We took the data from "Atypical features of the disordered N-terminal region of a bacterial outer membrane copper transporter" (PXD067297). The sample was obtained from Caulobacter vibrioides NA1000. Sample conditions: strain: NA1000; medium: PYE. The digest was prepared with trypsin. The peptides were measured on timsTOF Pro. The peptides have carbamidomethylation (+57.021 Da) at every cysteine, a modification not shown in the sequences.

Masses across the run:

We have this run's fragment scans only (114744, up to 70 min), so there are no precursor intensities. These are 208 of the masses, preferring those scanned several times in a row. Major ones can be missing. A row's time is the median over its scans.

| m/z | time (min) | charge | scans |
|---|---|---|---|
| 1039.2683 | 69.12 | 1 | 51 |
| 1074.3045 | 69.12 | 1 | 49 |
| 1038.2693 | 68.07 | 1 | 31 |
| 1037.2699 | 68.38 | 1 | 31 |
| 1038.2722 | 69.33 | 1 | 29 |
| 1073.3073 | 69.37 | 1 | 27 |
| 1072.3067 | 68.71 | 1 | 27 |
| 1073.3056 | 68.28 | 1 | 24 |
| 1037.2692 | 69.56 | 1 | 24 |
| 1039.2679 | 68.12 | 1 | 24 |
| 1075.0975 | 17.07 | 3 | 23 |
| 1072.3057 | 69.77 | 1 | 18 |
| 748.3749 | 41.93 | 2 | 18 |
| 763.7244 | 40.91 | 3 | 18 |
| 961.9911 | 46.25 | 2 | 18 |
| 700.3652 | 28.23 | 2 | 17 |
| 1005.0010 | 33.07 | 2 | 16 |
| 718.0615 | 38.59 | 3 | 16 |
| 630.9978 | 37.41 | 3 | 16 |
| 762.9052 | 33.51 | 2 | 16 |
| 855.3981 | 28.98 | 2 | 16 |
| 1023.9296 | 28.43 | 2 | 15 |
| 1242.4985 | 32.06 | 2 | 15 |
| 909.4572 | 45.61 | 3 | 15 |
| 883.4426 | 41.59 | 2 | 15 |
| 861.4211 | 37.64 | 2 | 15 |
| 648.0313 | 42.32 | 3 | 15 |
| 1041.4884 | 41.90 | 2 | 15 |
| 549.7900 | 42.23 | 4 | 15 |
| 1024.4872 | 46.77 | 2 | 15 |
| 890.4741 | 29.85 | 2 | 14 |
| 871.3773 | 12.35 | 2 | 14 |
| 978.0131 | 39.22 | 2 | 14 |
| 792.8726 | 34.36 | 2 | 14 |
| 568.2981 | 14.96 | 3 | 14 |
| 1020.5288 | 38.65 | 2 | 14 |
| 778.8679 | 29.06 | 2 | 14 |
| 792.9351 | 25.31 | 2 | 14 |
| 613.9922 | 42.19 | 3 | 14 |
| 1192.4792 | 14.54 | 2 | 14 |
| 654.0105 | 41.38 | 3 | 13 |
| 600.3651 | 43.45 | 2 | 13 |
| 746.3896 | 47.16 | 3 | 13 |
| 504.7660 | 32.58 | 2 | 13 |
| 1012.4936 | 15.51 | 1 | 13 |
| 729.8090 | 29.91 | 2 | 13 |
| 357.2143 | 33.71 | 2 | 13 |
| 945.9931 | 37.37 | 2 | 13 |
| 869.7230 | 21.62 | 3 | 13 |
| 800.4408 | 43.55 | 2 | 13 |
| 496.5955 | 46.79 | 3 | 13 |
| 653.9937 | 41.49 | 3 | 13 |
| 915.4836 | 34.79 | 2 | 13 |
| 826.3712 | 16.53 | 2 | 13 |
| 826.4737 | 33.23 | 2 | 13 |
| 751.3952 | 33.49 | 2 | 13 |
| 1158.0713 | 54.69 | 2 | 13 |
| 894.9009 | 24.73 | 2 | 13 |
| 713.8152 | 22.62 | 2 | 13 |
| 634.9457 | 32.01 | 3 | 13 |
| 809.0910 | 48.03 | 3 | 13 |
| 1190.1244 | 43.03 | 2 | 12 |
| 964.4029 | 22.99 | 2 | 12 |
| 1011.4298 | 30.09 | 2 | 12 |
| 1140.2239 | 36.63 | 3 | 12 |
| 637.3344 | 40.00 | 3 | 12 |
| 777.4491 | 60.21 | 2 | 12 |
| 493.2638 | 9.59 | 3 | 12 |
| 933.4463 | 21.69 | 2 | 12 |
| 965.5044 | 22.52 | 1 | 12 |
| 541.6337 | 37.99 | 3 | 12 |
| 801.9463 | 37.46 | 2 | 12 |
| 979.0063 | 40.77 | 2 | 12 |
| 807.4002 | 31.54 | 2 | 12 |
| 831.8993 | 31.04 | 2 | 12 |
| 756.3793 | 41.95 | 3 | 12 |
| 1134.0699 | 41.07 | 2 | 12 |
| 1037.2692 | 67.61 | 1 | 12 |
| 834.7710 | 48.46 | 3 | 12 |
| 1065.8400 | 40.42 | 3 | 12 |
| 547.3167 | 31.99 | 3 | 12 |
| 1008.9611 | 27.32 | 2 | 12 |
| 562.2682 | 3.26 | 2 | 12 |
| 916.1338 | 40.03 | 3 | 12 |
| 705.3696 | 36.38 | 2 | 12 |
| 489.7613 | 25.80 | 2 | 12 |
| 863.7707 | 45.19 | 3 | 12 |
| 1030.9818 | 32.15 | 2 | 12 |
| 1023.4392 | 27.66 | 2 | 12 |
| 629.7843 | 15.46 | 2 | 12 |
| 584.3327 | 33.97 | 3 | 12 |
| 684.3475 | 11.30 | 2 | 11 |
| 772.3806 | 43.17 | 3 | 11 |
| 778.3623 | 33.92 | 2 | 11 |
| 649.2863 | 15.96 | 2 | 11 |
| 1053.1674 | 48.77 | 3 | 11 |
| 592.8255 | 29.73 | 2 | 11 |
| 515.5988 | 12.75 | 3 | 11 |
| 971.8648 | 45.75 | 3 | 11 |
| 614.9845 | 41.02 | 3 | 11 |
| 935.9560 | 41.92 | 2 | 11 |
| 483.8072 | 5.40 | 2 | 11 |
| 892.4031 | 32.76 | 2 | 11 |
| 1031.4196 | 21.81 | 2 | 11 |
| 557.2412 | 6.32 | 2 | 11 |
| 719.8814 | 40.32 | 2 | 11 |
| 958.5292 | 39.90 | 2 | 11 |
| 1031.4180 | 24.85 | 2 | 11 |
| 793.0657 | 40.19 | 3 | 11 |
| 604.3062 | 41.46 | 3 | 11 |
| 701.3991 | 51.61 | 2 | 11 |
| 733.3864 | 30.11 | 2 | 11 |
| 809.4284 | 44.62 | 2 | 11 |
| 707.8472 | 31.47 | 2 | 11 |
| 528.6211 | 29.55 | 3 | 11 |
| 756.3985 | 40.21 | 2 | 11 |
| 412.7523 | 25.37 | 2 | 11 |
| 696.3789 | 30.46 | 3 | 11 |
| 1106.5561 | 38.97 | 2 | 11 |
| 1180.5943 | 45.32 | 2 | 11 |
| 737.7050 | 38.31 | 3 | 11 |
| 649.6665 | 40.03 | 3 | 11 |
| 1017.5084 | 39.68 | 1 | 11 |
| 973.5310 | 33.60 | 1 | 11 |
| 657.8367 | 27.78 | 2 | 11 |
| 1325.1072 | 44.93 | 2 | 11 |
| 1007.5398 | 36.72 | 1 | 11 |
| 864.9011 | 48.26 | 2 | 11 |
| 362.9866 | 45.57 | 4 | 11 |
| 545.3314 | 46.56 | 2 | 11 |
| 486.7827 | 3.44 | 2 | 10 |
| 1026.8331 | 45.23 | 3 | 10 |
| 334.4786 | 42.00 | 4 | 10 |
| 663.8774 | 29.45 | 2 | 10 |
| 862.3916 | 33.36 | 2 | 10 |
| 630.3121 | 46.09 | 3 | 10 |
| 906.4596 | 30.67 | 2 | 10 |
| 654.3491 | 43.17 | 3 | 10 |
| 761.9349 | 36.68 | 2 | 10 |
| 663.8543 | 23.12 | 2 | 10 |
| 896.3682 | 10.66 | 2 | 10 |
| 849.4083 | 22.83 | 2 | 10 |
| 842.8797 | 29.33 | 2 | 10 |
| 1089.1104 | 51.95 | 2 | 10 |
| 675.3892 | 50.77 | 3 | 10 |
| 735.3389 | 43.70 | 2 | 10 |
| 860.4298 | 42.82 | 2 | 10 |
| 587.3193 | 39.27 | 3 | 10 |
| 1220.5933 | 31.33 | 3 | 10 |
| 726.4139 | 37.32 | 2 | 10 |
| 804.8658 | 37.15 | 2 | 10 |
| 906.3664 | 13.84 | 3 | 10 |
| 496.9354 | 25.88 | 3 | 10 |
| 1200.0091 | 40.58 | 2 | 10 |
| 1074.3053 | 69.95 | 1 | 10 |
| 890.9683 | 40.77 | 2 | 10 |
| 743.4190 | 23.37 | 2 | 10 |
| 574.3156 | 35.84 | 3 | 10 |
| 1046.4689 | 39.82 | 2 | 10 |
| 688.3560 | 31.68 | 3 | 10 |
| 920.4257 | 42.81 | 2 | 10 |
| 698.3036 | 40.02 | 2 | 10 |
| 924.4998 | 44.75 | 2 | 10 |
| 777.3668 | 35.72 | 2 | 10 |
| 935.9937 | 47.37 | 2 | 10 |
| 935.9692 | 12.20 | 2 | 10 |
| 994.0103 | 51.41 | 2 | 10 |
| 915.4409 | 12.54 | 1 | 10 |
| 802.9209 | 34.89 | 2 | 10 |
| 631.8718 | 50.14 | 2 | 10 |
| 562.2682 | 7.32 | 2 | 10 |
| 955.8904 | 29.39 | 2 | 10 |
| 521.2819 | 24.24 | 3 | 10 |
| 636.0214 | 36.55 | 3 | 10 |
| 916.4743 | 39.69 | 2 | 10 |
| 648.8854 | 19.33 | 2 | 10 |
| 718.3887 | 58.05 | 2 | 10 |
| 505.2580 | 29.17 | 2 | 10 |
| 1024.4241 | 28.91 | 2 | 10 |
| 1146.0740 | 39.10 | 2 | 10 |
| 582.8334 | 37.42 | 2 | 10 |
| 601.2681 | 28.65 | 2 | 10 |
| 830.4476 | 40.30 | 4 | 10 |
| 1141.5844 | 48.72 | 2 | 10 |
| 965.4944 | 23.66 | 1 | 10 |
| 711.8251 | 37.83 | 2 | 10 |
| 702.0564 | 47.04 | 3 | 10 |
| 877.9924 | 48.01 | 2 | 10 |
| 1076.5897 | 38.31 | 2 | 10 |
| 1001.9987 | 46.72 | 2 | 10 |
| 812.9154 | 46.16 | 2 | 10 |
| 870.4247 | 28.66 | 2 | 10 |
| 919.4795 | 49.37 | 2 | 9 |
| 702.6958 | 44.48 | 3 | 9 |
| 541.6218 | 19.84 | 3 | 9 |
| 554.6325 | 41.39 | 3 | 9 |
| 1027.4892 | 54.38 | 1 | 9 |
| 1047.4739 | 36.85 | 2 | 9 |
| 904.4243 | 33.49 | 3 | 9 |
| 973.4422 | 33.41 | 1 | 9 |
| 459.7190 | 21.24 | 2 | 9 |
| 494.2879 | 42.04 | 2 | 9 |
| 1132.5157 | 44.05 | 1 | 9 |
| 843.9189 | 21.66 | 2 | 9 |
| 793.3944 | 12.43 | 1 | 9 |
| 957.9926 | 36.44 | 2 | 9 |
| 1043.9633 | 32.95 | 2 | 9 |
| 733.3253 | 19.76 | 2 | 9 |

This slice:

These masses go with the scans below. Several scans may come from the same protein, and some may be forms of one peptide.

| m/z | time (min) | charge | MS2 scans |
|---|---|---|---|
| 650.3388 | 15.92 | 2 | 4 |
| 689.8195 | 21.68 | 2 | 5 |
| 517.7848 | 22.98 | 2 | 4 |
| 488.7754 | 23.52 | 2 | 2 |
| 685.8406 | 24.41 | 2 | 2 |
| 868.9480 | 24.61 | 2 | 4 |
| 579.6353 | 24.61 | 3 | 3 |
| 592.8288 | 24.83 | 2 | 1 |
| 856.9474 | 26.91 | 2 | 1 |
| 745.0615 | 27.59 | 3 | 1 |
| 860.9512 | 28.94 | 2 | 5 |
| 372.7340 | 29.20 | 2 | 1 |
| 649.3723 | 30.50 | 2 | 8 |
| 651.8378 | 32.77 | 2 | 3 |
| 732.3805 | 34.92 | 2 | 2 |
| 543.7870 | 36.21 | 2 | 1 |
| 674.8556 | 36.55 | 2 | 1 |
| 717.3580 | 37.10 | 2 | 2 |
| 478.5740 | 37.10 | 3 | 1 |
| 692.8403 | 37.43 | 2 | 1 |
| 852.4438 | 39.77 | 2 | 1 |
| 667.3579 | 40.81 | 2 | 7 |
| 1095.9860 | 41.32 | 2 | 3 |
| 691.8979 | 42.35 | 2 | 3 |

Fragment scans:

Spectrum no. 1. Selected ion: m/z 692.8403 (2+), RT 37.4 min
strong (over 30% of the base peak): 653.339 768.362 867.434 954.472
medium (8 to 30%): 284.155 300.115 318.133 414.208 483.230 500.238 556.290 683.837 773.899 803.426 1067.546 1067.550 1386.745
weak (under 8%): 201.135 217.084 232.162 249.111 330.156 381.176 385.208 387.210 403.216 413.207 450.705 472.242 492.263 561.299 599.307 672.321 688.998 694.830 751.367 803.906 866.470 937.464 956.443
Rank 1: TDTISVDPYFAR, probability 0.99
Protein: TonB-dependent receptor (CCNA_00827, A0A0H3C7W6)
Annotated peaks: y5 (653.339), y8 (954.472), y7 (867.434), y6 (768.362), b3 (318.133), y4 (556.290), b3-H2O (300.115), p-H2O++ (683.837), b5-H2O (500.238), y9 (1067.550), b2 (217.084), b6-H2O (599.307), b4-H2O (413.207)

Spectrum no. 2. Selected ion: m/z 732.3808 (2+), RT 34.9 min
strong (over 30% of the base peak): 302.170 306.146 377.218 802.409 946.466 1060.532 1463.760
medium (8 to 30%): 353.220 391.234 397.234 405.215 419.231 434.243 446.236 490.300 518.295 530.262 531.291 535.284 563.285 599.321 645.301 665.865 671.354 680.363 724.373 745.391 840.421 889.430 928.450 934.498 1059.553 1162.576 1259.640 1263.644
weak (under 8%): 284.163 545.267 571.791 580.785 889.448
Rank 1: VTGFLGSGSKPMPVS, probability 0.99
Protein: Transcription termination/antitermination protein NusG (nusG, A0A0H3CCY8)
Annotated peaks: y10 (946.466), p (1463.760), y8 (802.409), y3 (302.170), internal-TGF (306.146), a4 (377.218), b5 (518.295), b13 (1259.640), b4 (405.215), b12 (1162.576), y5 (530.262), a5 (490.300), y10-H2O (928.450), y13 (1263.644), internal-TGFL (419.231), y11 (1059.553), y7 (745.391), b14-NH3++ (671.354), b10 (934.498), y3-H2O (284.163), y9 (889.448)

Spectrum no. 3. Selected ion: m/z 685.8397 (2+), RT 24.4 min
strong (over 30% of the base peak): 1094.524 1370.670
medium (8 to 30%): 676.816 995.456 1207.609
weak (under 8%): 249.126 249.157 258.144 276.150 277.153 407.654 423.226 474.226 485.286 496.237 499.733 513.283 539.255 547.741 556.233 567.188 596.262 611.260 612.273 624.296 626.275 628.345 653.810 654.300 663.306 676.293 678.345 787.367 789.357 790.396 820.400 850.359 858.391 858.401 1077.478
Rank 1: YIVHAYSNFEK, probability 0.99
Protein: Transcription termination/antitermination protein NusG (nusG, A0A0H3CCY8)
Annotated peaks: p (1370.670), y9 (1094.524), y8 (995.456), y10 (1207.609), y7 (858.401), a4 (485.286), y5 (624.296), b4 (513.283), y6 (787.367), y2-H2O (258.144), y3 (423.226), b2 (277.153), a2 (249.157), y2 (276.150), b9-H2O++ (539.255)

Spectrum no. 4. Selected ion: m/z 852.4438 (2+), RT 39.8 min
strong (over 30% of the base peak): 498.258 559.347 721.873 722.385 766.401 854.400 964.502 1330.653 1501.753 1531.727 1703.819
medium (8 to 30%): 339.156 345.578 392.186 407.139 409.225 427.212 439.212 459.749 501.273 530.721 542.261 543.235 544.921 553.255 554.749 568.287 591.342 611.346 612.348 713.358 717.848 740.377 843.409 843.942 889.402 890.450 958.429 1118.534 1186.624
Rank 1: ATPVELEYNQVEKIA, probability 0.90
Protein: Transcription termination/antitermination protein NusG (nusG, A0A0H3CCY8)
Annotated peaks: y13++ (766.401), b7-H2O (722.385), b5 (498.258), b13 (1501.753), y8 (964.502), y5 (559.347), b7 (740.377), b6 (611.346), p-NH3++ (843.942)

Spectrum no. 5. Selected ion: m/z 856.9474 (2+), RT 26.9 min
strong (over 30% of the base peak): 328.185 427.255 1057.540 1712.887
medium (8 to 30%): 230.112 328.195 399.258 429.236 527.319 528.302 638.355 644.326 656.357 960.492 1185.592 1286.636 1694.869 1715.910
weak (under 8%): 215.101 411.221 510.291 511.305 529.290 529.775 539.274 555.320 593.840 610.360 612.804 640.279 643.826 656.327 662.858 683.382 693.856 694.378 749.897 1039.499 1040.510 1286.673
Rank 1: DVLVTQPYNAGHGTIK, probability 0.99
Protein: TonB-dependent receptor (CCNA_00827, A0A0H3C7W6)
Annotated peaks: p (1712.887), y10 (1057.540), b4 (427.255), b3 (328.185), b5 (528.302), b6 (656.357), b6-H2O (638.355), internal-TQ (230.112), y11 (1185.592), y12 (1286.636), a4 (399.258), y12++ 13C (644.326), y9 (960.492), b5-H2O (510.291), b2 (215.101), y14++ (749.897), y12++ (643.826), y10-NH3 (1040.510), y7 (683.382), y5 (555.320), internal-PYNAGH (640.279)

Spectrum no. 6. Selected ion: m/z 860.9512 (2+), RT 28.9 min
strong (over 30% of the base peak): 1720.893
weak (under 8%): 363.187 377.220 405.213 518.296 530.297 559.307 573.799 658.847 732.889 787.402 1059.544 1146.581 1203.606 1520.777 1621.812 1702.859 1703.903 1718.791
Relative to scan 2, this peptide measures about 257.14 Da heavier. The peaks in common include that scan's b4 and b5. Shifted by that mass: that scan's y3 to 559.307 (y5 here), y5 to 787.402 (y7 here), y8 to 1059.544 (y10 here), y9 to 1146.581 (y11 here), y10 to 1203.606 (y12 here).
Rank 1: VTGFLGSGSKPMPVSEK, probability 0.99
Protein: Transcription termination/antitermination protein NusG (nusG, A0A0H3CCY8)
Annotated peaks: p (1720.893), y5 (559.307), y7 (787.402), y15 (1520.777), y12 (1203.606), y3 (363.187), b4 (405.213), a4 (377.220), y10 (1059.544), y11 (1146.581), y11++ (573.799), y13++ (658.847), b5 (518.296), y16 (1621.812)

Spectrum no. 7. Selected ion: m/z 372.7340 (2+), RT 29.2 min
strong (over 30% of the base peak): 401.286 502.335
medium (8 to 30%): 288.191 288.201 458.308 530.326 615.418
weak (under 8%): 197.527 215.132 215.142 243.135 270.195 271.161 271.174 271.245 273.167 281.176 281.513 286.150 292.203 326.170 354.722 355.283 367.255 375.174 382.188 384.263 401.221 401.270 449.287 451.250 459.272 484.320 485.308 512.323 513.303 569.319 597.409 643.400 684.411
Rank 1: ELKAGVK, probability 0.45
Protein: TonB-dependent receptor (CA606_12080, A0A290MXB7), if the peptide is right
Annotated peaks: y5 (502.335), y6 (615.418), y5-NH3 (485.308), b2 (243.135), a2 (215.142)

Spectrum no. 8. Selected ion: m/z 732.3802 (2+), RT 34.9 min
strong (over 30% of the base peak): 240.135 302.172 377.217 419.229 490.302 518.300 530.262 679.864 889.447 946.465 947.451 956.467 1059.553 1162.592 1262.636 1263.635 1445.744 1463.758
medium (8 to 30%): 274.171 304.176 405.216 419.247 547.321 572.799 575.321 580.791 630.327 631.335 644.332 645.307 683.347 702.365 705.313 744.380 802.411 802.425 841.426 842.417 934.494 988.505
Same precursor as scan 2 and at about the same time. Recurring here: that scan's b12, y3, y5, y8, y9, y10, y11 and y13.
Rank 1: VTGFLGSGSKPMPVS, probability 0.99
Protein: Transcription termination/antitermination protein NusG (nusG, A0A0H3CCY8)
Annotated peaks: p (1463.758), y10 (946.465), b5 (518.300), a4 (377.217), y11 (1059.553), y9 (889.447), a5 (490.302), y13 (1263.635), internal-TGFL (419.229), b14++ (679.864), y3 (302.172), b12 (1162.592), y5 (530.262), b3-H2O (240.135), b4 (405.216), y8 (802.411), b10 (934.494), a6 (547.321), b6 (575.321), b12-H2O++ (572.799), b13++ (630.327), b7-H2O (644.332)

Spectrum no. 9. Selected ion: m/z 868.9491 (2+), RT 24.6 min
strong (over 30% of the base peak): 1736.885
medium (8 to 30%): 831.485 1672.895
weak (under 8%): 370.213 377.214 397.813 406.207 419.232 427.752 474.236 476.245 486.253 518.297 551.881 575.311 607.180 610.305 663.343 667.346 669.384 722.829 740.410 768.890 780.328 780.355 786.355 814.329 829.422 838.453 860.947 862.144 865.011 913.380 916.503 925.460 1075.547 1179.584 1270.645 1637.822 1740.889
Compared with scan 6, this peptide measures about 16.00 Da heavier. Shared peaks include scan 6's b5. Moved by the same mass: that scan's y10 to 1075.547, y16 to 1637.822.
Rank 1: VTGFLGSGSKPM[Oxidation]PVSEK, probability 0.90
Protein: Transcription termination/antitermination protein NusG (nusG, A0A0H3CCY8)
Annotated peaks: p (1736.885), y16 (1637.822), y15++ (768.890), b5 (518.297), y10 (1075.547), y12++ (610.305)

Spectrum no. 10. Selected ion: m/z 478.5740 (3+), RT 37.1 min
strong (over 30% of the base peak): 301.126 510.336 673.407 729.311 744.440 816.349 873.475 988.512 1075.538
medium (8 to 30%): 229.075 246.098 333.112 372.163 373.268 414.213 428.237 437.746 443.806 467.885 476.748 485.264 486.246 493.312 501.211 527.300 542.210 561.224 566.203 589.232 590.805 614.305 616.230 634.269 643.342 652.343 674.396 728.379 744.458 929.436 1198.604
Rank 1: MNLSDEAYHLIK, probability 0.99
Protein: Transcription termination/antitermination protein NusG (nusG, A0A0H3CCY8)
Annotated peaks: y9 (1075.538), y5 (673.407), y6 (744.440), y8 (988.512), y7 (873.475), y4 (510.336), internal-YH (301.126), internal-YHLI (527.300), internal-AYH (372.163), internal-YHL (414.213), y7-H2O++ (428.237), y8-NH3++ (486.246), internal-EAYH (501.211), b5 (561.224), y4-NH3 (493.312)

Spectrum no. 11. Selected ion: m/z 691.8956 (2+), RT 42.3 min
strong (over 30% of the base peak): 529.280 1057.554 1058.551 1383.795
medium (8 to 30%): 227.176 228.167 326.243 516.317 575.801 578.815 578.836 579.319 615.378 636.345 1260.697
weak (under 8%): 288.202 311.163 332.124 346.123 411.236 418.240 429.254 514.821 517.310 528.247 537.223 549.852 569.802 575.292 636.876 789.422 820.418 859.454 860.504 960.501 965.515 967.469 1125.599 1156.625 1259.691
Rank 1: ILVPTEDVVEIR, probability 0.99
Protein: Transcription termination/antitermination protein NusG (nusG, A0A0H3CCY8)
Annotated peaks: y9++ (529.280), y9 (1057.554), y4 (516.317), b2 (227.176), b3 (326.243), y10++ (578.815), y5 (615.378), y2 (288.202), y8 (960.501), y10 (1156.625), internal-TED (346.123), y7 (859.454)

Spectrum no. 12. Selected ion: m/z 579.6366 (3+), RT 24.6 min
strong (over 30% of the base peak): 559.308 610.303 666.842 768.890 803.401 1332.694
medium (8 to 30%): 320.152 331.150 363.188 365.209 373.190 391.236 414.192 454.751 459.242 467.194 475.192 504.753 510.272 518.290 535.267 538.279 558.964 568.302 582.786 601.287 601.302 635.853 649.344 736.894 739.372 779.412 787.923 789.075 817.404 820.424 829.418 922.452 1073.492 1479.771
Same neutral mass as scan 9, at another charge and at about the same time. Recurring here: scan 9's b5, y12++ and y15++.
Rank 1: VTGFLGSGSKPM[Oxidation]PVSEK, probability 0.99
Protein: Transcription termination/antitermination protein NusG (nusG, A0A0H3CCY8)
Annotated peaks: y12++ (610.303), y13 (1332.694), y15++ (768.890), y5 (559.308), y7 (803.401), y13++ (666.842), y14 (1479.771), y15-CH4SO++ (736.894), b10-NH3++ (459.242), y10++ (538.279), y3 (363.188), internal-KPM[Oxidation] (373.190), y12-H2O++ (601.302), b5 (518.290)

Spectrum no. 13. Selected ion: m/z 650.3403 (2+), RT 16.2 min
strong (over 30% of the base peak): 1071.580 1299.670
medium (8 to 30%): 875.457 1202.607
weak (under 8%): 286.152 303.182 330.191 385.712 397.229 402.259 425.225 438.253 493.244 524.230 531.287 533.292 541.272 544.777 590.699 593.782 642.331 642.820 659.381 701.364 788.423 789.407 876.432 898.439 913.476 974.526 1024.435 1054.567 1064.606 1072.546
Rank 1: PMPVSEKEVQR, probability 0.99
Protein: Transcription termination/antitermination protein NusG (nusG, A0A0H3CCY8)
Annotated peaks: y9 (1071.580), p (1299.670), y10 (1202.607), y7 (875.457), y8 (974.526), y9-NH3 (1054.567), y4 (531.287), b8 (898.439), y2 (303.182), y6 (788.423), y5++ (330.191), y5 (659.381), y6-H2O++ (385.712), y2-NH3 (286.152), a4 (397.229), b4 (425.225)

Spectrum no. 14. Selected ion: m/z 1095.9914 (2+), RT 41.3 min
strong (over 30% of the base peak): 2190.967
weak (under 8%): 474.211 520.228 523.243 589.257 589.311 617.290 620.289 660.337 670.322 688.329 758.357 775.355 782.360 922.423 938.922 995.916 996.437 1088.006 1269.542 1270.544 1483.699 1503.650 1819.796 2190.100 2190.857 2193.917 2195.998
Rank 1: VTDGPFASFN[Deamidated]GSVEYVDEEK, probability 0.80
Protein: Transcription termination/antitermination protein NusG (nusG, A0A0H3CCY8), if the peptide is right
Annotated peaks: p (2190.967), y6 (782.360), b8 (775.355), b9 (922.423), b7 (688.329), y13 (1503.650), b7-H2O (670.322), a7 (660.337), b6 (617.290), y4 (520.228), y11 (1269.542), y18++ (995.916)

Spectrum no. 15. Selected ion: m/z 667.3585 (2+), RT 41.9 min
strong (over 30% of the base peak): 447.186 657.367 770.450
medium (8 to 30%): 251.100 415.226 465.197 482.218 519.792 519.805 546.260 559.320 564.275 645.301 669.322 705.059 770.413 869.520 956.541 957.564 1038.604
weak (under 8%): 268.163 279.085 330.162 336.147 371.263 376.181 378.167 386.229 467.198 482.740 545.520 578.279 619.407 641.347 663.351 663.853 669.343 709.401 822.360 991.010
Rank 1: DYVSVLPSLNAR, probability 0.90
Protein: TonB-dependent receptor (CCNA_00827, A0A0H3C7W6)
Annotated peaks: y6 (657.367), y7 (770.450), b4-H2O (447.186), b5-H2O (546.260), y9 (956.541), y8 (869.520), a2 (251.100), b4 (465.197), y10-NH3++ (519.805), y10-NH3 (1038.604), b3 (378.167)

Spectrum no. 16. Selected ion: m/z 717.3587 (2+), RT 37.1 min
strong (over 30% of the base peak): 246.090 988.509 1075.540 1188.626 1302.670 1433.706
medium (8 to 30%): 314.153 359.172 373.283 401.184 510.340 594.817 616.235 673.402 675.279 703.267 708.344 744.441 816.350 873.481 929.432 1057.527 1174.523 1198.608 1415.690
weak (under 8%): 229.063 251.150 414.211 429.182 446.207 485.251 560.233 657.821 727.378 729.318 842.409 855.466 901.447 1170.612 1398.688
Same neutral mass as scan 10, in a different charge state and at about the same time. The peaks in common include scan 10's y4, y5, y6, y7, y8 and y9.
Rank 1: MNLSDEAYHLIK, probability 0.99
Protein: Transcription termination/antitermination protein NusG (nusG, A0A0H3CCY8)
Annotated peaks: y9 (1075.540), p (1433.706), y10 (1188.626), y11 (1302.670), b2 (246.090), y8 (988.509), y4 (510.340), y5 (673.402), y7 (873.481), b3 (359.172), y6 (744.441), y9-H2O (1057.527), y10++ (594.817), y3 (373.283), b10 (1174.523), b4 (446.207), y10-H2O (1170.612), b2-NH3 (229.063), b4-NH3 (429.182), internal-YHL (414.211), internal-AYHL (485.251), internal-HL (251.150), y7-H2O (855.466)

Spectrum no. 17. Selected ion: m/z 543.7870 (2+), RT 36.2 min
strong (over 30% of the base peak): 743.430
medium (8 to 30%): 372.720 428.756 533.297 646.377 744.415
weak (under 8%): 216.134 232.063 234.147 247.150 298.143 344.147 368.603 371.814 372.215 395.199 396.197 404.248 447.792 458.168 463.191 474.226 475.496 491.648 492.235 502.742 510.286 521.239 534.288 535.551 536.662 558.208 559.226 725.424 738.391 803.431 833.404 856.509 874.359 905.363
Rank 1: DDLPLEGLSK, probability 0.99
Protein: TonB-dependent receptor (CCNA_00827, A0A0H3C7W6)
Annotated peaks: y7 (743.430), y6 (646.377), y5 (533.297), y8++ (428.756), y7-H2O (725.424), y7++ (372.215), b3 (344.147), y8 (856.509), y4 (404.248), y2 (234.147), y2-H2O (216.134)

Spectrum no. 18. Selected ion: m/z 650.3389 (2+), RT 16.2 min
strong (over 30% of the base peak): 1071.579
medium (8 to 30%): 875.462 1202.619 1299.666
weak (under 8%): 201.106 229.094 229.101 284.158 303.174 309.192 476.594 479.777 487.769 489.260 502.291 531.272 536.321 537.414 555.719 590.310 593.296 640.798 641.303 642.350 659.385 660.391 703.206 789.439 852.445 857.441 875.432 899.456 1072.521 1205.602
The same precursor as scan 13 and at about the same time. The peaks in common include that scan's y2, y5, y7, y9 and y10.
Rank 1: PMPVSEKEVQR, probability 0.99
Protein: Transcription termination/antitermination protein NusG (nusG, A0A0H3CCY8)
Annotated peaks: y9 (1071.579), y7 (875.462), y10 (1202.619), y8++ (487.769), y10-NH3++ (593.296), y2 (303.174), a2 (201.106), y5-NH3 (642.350), y5 (659.385), b6 (641.303), b2 (229.101), y7-H2O (857.441)

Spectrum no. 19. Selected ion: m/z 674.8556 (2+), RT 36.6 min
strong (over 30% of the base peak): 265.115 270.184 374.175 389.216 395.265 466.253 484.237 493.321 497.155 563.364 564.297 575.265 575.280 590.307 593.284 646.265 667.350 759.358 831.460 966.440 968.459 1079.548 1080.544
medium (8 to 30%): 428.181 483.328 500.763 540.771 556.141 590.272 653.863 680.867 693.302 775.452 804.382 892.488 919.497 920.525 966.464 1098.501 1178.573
Rank 1: AVVLYEVGEN[Deamidated]VR, probability 0.45
Protein: Transcription termination/antitermination protein NusG (nusG, A0A0H3CCY8), if the peptide is right
Annotated peaks: b8 (831.460), y5 (575.280), b3 (270.184), y3 (389.216), y9 (1079.548), y8 (966.464)

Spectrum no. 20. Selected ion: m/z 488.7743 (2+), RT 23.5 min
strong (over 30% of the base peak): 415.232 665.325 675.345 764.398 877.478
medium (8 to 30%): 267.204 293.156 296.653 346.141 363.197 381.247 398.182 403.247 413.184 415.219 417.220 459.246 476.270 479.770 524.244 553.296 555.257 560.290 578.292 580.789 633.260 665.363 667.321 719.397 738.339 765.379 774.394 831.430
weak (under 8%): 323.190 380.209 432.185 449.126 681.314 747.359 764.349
Rank 1: VLVSYPGNK, probability 0.99
Protein: TonB-dependent receptor (CCNA_00827, A0A0H3C7W6)
Annotated peaks: y7 (764.398), y6 (665.325), y4 (415.232), y8 (877.478), b4-H2O (381.247), p-H2O++ (479.770), y5 (578.292), internal-YPGN (432.185), y7-NH3 (747.359)

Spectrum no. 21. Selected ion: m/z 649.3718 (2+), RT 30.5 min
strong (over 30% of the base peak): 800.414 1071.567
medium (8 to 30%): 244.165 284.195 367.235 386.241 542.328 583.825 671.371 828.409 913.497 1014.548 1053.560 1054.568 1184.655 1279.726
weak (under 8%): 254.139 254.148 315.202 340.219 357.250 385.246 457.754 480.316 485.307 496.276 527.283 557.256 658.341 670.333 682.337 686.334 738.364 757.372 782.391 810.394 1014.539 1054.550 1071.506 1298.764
Rank 1: IIGTIEEGVAAPK, probability 0.99
Protein: Transcription termination/antitermination protein NusG (nusG, A0A0H3CCY8)
Annotated peaks: y11 (1071.567), y8 (800.414), y9 (913.497), y12 (1184.655), b4-H2O (367.235), y7 (671.371), y10 (1014.548), y6 (542.328), b11 (1054.568), b3 (284.195), y4 (386.241), y12-H2O++ (583.825), y11-H2O (1053.560), y2 (244.165), y11-H2O++ (527.283), y3 (315.202), b4 (385.246), b5-H2O (480.316), y11-NH3 (1054.550), y5 (485.307), a4 (357.250)

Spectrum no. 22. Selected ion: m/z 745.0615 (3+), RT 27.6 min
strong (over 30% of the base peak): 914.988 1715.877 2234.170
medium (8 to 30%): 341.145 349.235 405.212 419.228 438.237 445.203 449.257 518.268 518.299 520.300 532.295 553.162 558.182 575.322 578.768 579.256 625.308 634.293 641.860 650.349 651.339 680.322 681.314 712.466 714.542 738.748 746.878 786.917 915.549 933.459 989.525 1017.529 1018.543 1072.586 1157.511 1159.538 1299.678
Compared with scan 6, this peptide measures about 512.27 Da heavier. Recurring here: that scan's b4 and b5. Shifted by that mass, divided by the ion's charge: that scan's y7 to 1299.678 (y11 here), y12 to 1715.877 (y16 here), y13++ to 914.988 (y17++ here).
Rank 1: VTGFLGSGSKPMPVSEKEVQR, probability 0.90
Protein: Transcription termination/antitermination protein NusG (nusG, A0A0H3CCY8)
Annotated peaks: y16 (1715.877), y17++ (914.988), b5 (518.299), y11 (1299.678), y7++ (438.237), internal-TGFL (419.228), y11++ (650.349), b6 (575.322), b4 (405.212)

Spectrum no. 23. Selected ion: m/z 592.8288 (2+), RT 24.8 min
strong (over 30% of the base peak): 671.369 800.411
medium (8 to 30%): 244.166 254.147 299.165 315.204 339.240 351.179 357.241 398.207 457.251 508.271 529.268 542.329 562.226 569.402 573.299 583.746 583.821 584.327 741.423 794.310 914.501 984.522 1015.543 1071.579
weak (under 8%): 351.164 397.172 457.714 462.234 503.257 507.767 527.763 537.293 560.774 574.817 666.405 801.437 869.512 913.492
Compared with scan 21, this peptide measures about 113.09 Da lighter. Recurring here: scan 21's y2, y3, y6, y7, y8, y9 and y11.
Rank 1: IGTIEEGVAAPK, probability 0.99
Protein: Transcription termination/antitermination protein NusG (nusG, A0A0H3CCY8)
Annotated peaks: y8 (800.411), y7 (671.369), y6 (542.329), b3-H2O (254.147), y3 (315.204), y9++ (457.251), p-NH3++ (584.327), y2 (244.166), p-H2O++ (583.821), y11 (1071.579), y9 (913.492), y10++ (507.767)

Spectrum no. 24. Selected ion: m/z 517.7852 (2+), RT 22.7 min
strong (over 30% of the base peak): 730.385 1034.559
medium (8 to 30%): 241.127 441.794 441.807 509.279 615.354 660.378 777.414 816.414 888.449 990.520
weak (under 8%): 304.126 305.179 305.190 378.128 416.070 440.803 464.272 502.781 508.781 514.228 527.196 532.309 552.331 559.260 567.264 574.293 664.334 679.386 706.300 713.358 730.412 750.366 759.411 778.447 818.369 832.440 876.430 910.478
Rank 1: TRLPFDSAK, probability 0.99
Protein: TonB-dependent receptor (CCNA_00827, A0A0H3C7W6)
Annotated peaks: p (1034.559), b6 (730.385), b8 (888.449), p-NH3++ (509.279), b5 (615.354), y7 (777.414), b2-NH3 (241.127), y6 (664.334), y5 (567.264), y3 (305.179), p-H2O++ (508.781), b6-NH3 (713.358), y7-H2O (759.411)

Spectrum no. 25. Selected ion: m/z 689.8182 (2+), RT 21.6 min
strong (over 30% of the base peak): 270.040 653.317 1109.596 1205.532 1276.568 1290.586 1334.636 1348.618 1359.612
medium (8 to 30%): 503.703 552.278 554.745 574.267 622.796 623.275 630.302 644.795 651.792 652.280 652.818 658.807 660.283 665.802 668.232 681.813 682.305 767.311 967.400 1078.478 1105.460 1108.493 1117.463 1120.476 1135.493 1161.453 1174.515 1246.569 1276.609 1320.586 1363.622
Rank 1: no peptide assigned

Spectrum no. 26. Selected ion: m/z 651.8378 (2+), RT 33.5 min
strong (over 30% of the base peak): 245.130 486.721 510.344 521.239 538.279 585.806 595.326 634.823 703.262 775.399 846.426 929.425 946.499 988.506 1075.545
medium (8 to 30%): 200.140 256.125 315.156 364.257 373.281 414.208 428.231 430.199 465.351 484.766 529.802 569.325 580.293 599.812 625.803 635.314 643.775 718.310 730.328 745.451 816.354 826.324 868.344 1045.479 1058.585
Relative to scan 10, this peptide measures about 131.04 Da lighter. The peaks in common include that scan's y4, y8 and y9.
Rank 1: NLSDEAYHLIK, probability 0.98
Protein: Transcription termination/antitermination protein NusG (nusG, A0A0H3CCY8)
Annotated peaks: y9 (1075.545), y4 (510.344), y8 (988.506), y9++ (538.279), y10-H2O++ (585.806), a2 (200.140), b4 (430.199), y3 (373.281)

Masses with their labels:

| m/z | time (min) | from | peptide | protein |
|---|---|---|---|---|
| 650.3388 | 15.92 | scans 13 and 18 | PMPVSEKEVQR | nusG |
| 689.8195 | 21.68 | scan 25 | no label | - |
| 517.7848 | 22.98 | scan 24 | TRLPFDSAK | TonB-dependent receptor (A0A0H3C7W6) |
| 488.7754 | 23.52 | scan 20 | VLVSYPGNK | TonB-dependent receptor (A0A0H3C7W6) |
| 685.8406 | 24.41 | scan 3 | YIVHAYSNFEK | nusG |
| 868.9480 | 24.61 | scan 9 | VTGFLGSGSKPM[Oxidation]PVSEK | nusG |
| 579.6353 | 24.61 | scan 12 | VTGFLGSGSKPM[Oxidation]PVSEK | nusG |
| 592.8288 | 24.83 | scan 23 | IGTIEEGVAAPK | nusG |
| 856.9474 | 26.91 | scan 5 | DVLVTQPYNAGHGTIK | TonB-dependent receptor (A0A0H3C7W6) |
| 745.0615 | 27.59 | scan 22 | VTGFLGSGSKPMPVSEKEVQR | nusG |
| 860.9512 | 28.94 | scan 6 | VTGFLGSGSKPMPVSEK | nusG |
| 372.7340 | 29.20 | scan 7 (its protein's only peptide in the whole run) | ELKAGVK (only a guess) | TonB-dependent receptor (A0A290MXB7), if the peptide is right (rests on one peptide) |
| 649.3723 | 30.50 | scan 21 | IIGTIEEGVAAPK | nusG |
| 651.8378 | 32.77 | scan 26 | NLSDEAYHLIK | nusG |
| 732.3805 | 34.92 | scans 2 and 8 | VTGFLGSGSKPMPVS | nusG |
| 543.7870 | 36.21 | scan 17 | DDLPLEGLSK | TonB-dependent receptor (A0A0H3C7W6) |
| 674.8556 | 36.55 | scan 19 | AVVLYEVGEN[Deamidated]VR (only a guess) | nusG, if the peptide is right |
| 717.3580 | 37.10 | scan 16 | MNLSDEAYHLIK | nusG |
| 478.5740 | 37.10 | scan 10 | MNLSDEAYHLIK | nusG |
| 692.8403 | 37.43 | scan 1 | TDTISVDPYFAR | TonB-dependent receptor (A0A0H3C7W6) |
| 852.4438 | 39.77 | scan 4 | ATPVELEYNQVEKIA | nusG |
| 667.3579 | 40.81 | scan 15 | DYVSVLPSLNAR | TonB-dependent receptor (A0A0H3C7W6) |
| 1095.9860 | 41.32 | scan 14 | VTDGPFASFN[Deamidated]GSVEYVDEEK (uncertain) | nusG, if the peptide is right |
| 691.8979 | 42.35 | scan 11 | ILVPTEDVVEIR | nusG |

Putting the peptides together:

- Scans 1, 5, 15, 17, 20 and 24: 6 peptides of TonB-dependent receptor (CCNA_00827, A0A0H3C7W6). These scans cover residues 176-184, 236-247, 657-668, 788-803, 859-868 and 943-951 of its 975 residues.
- Scans 2, 3, 4, 6, 8, 9, 10, 11, 12, 13, 16, 18, 21, 22, 23 and 26: 11 peptides of Transcription termination/antitermination protein NusG (nusG, A0A0H3CCY8). These scans cover residues 14-24, 46-57, 77-88, 93-126 and 171-185 of its 185 residues. Scans 14 and 19 may belong here too.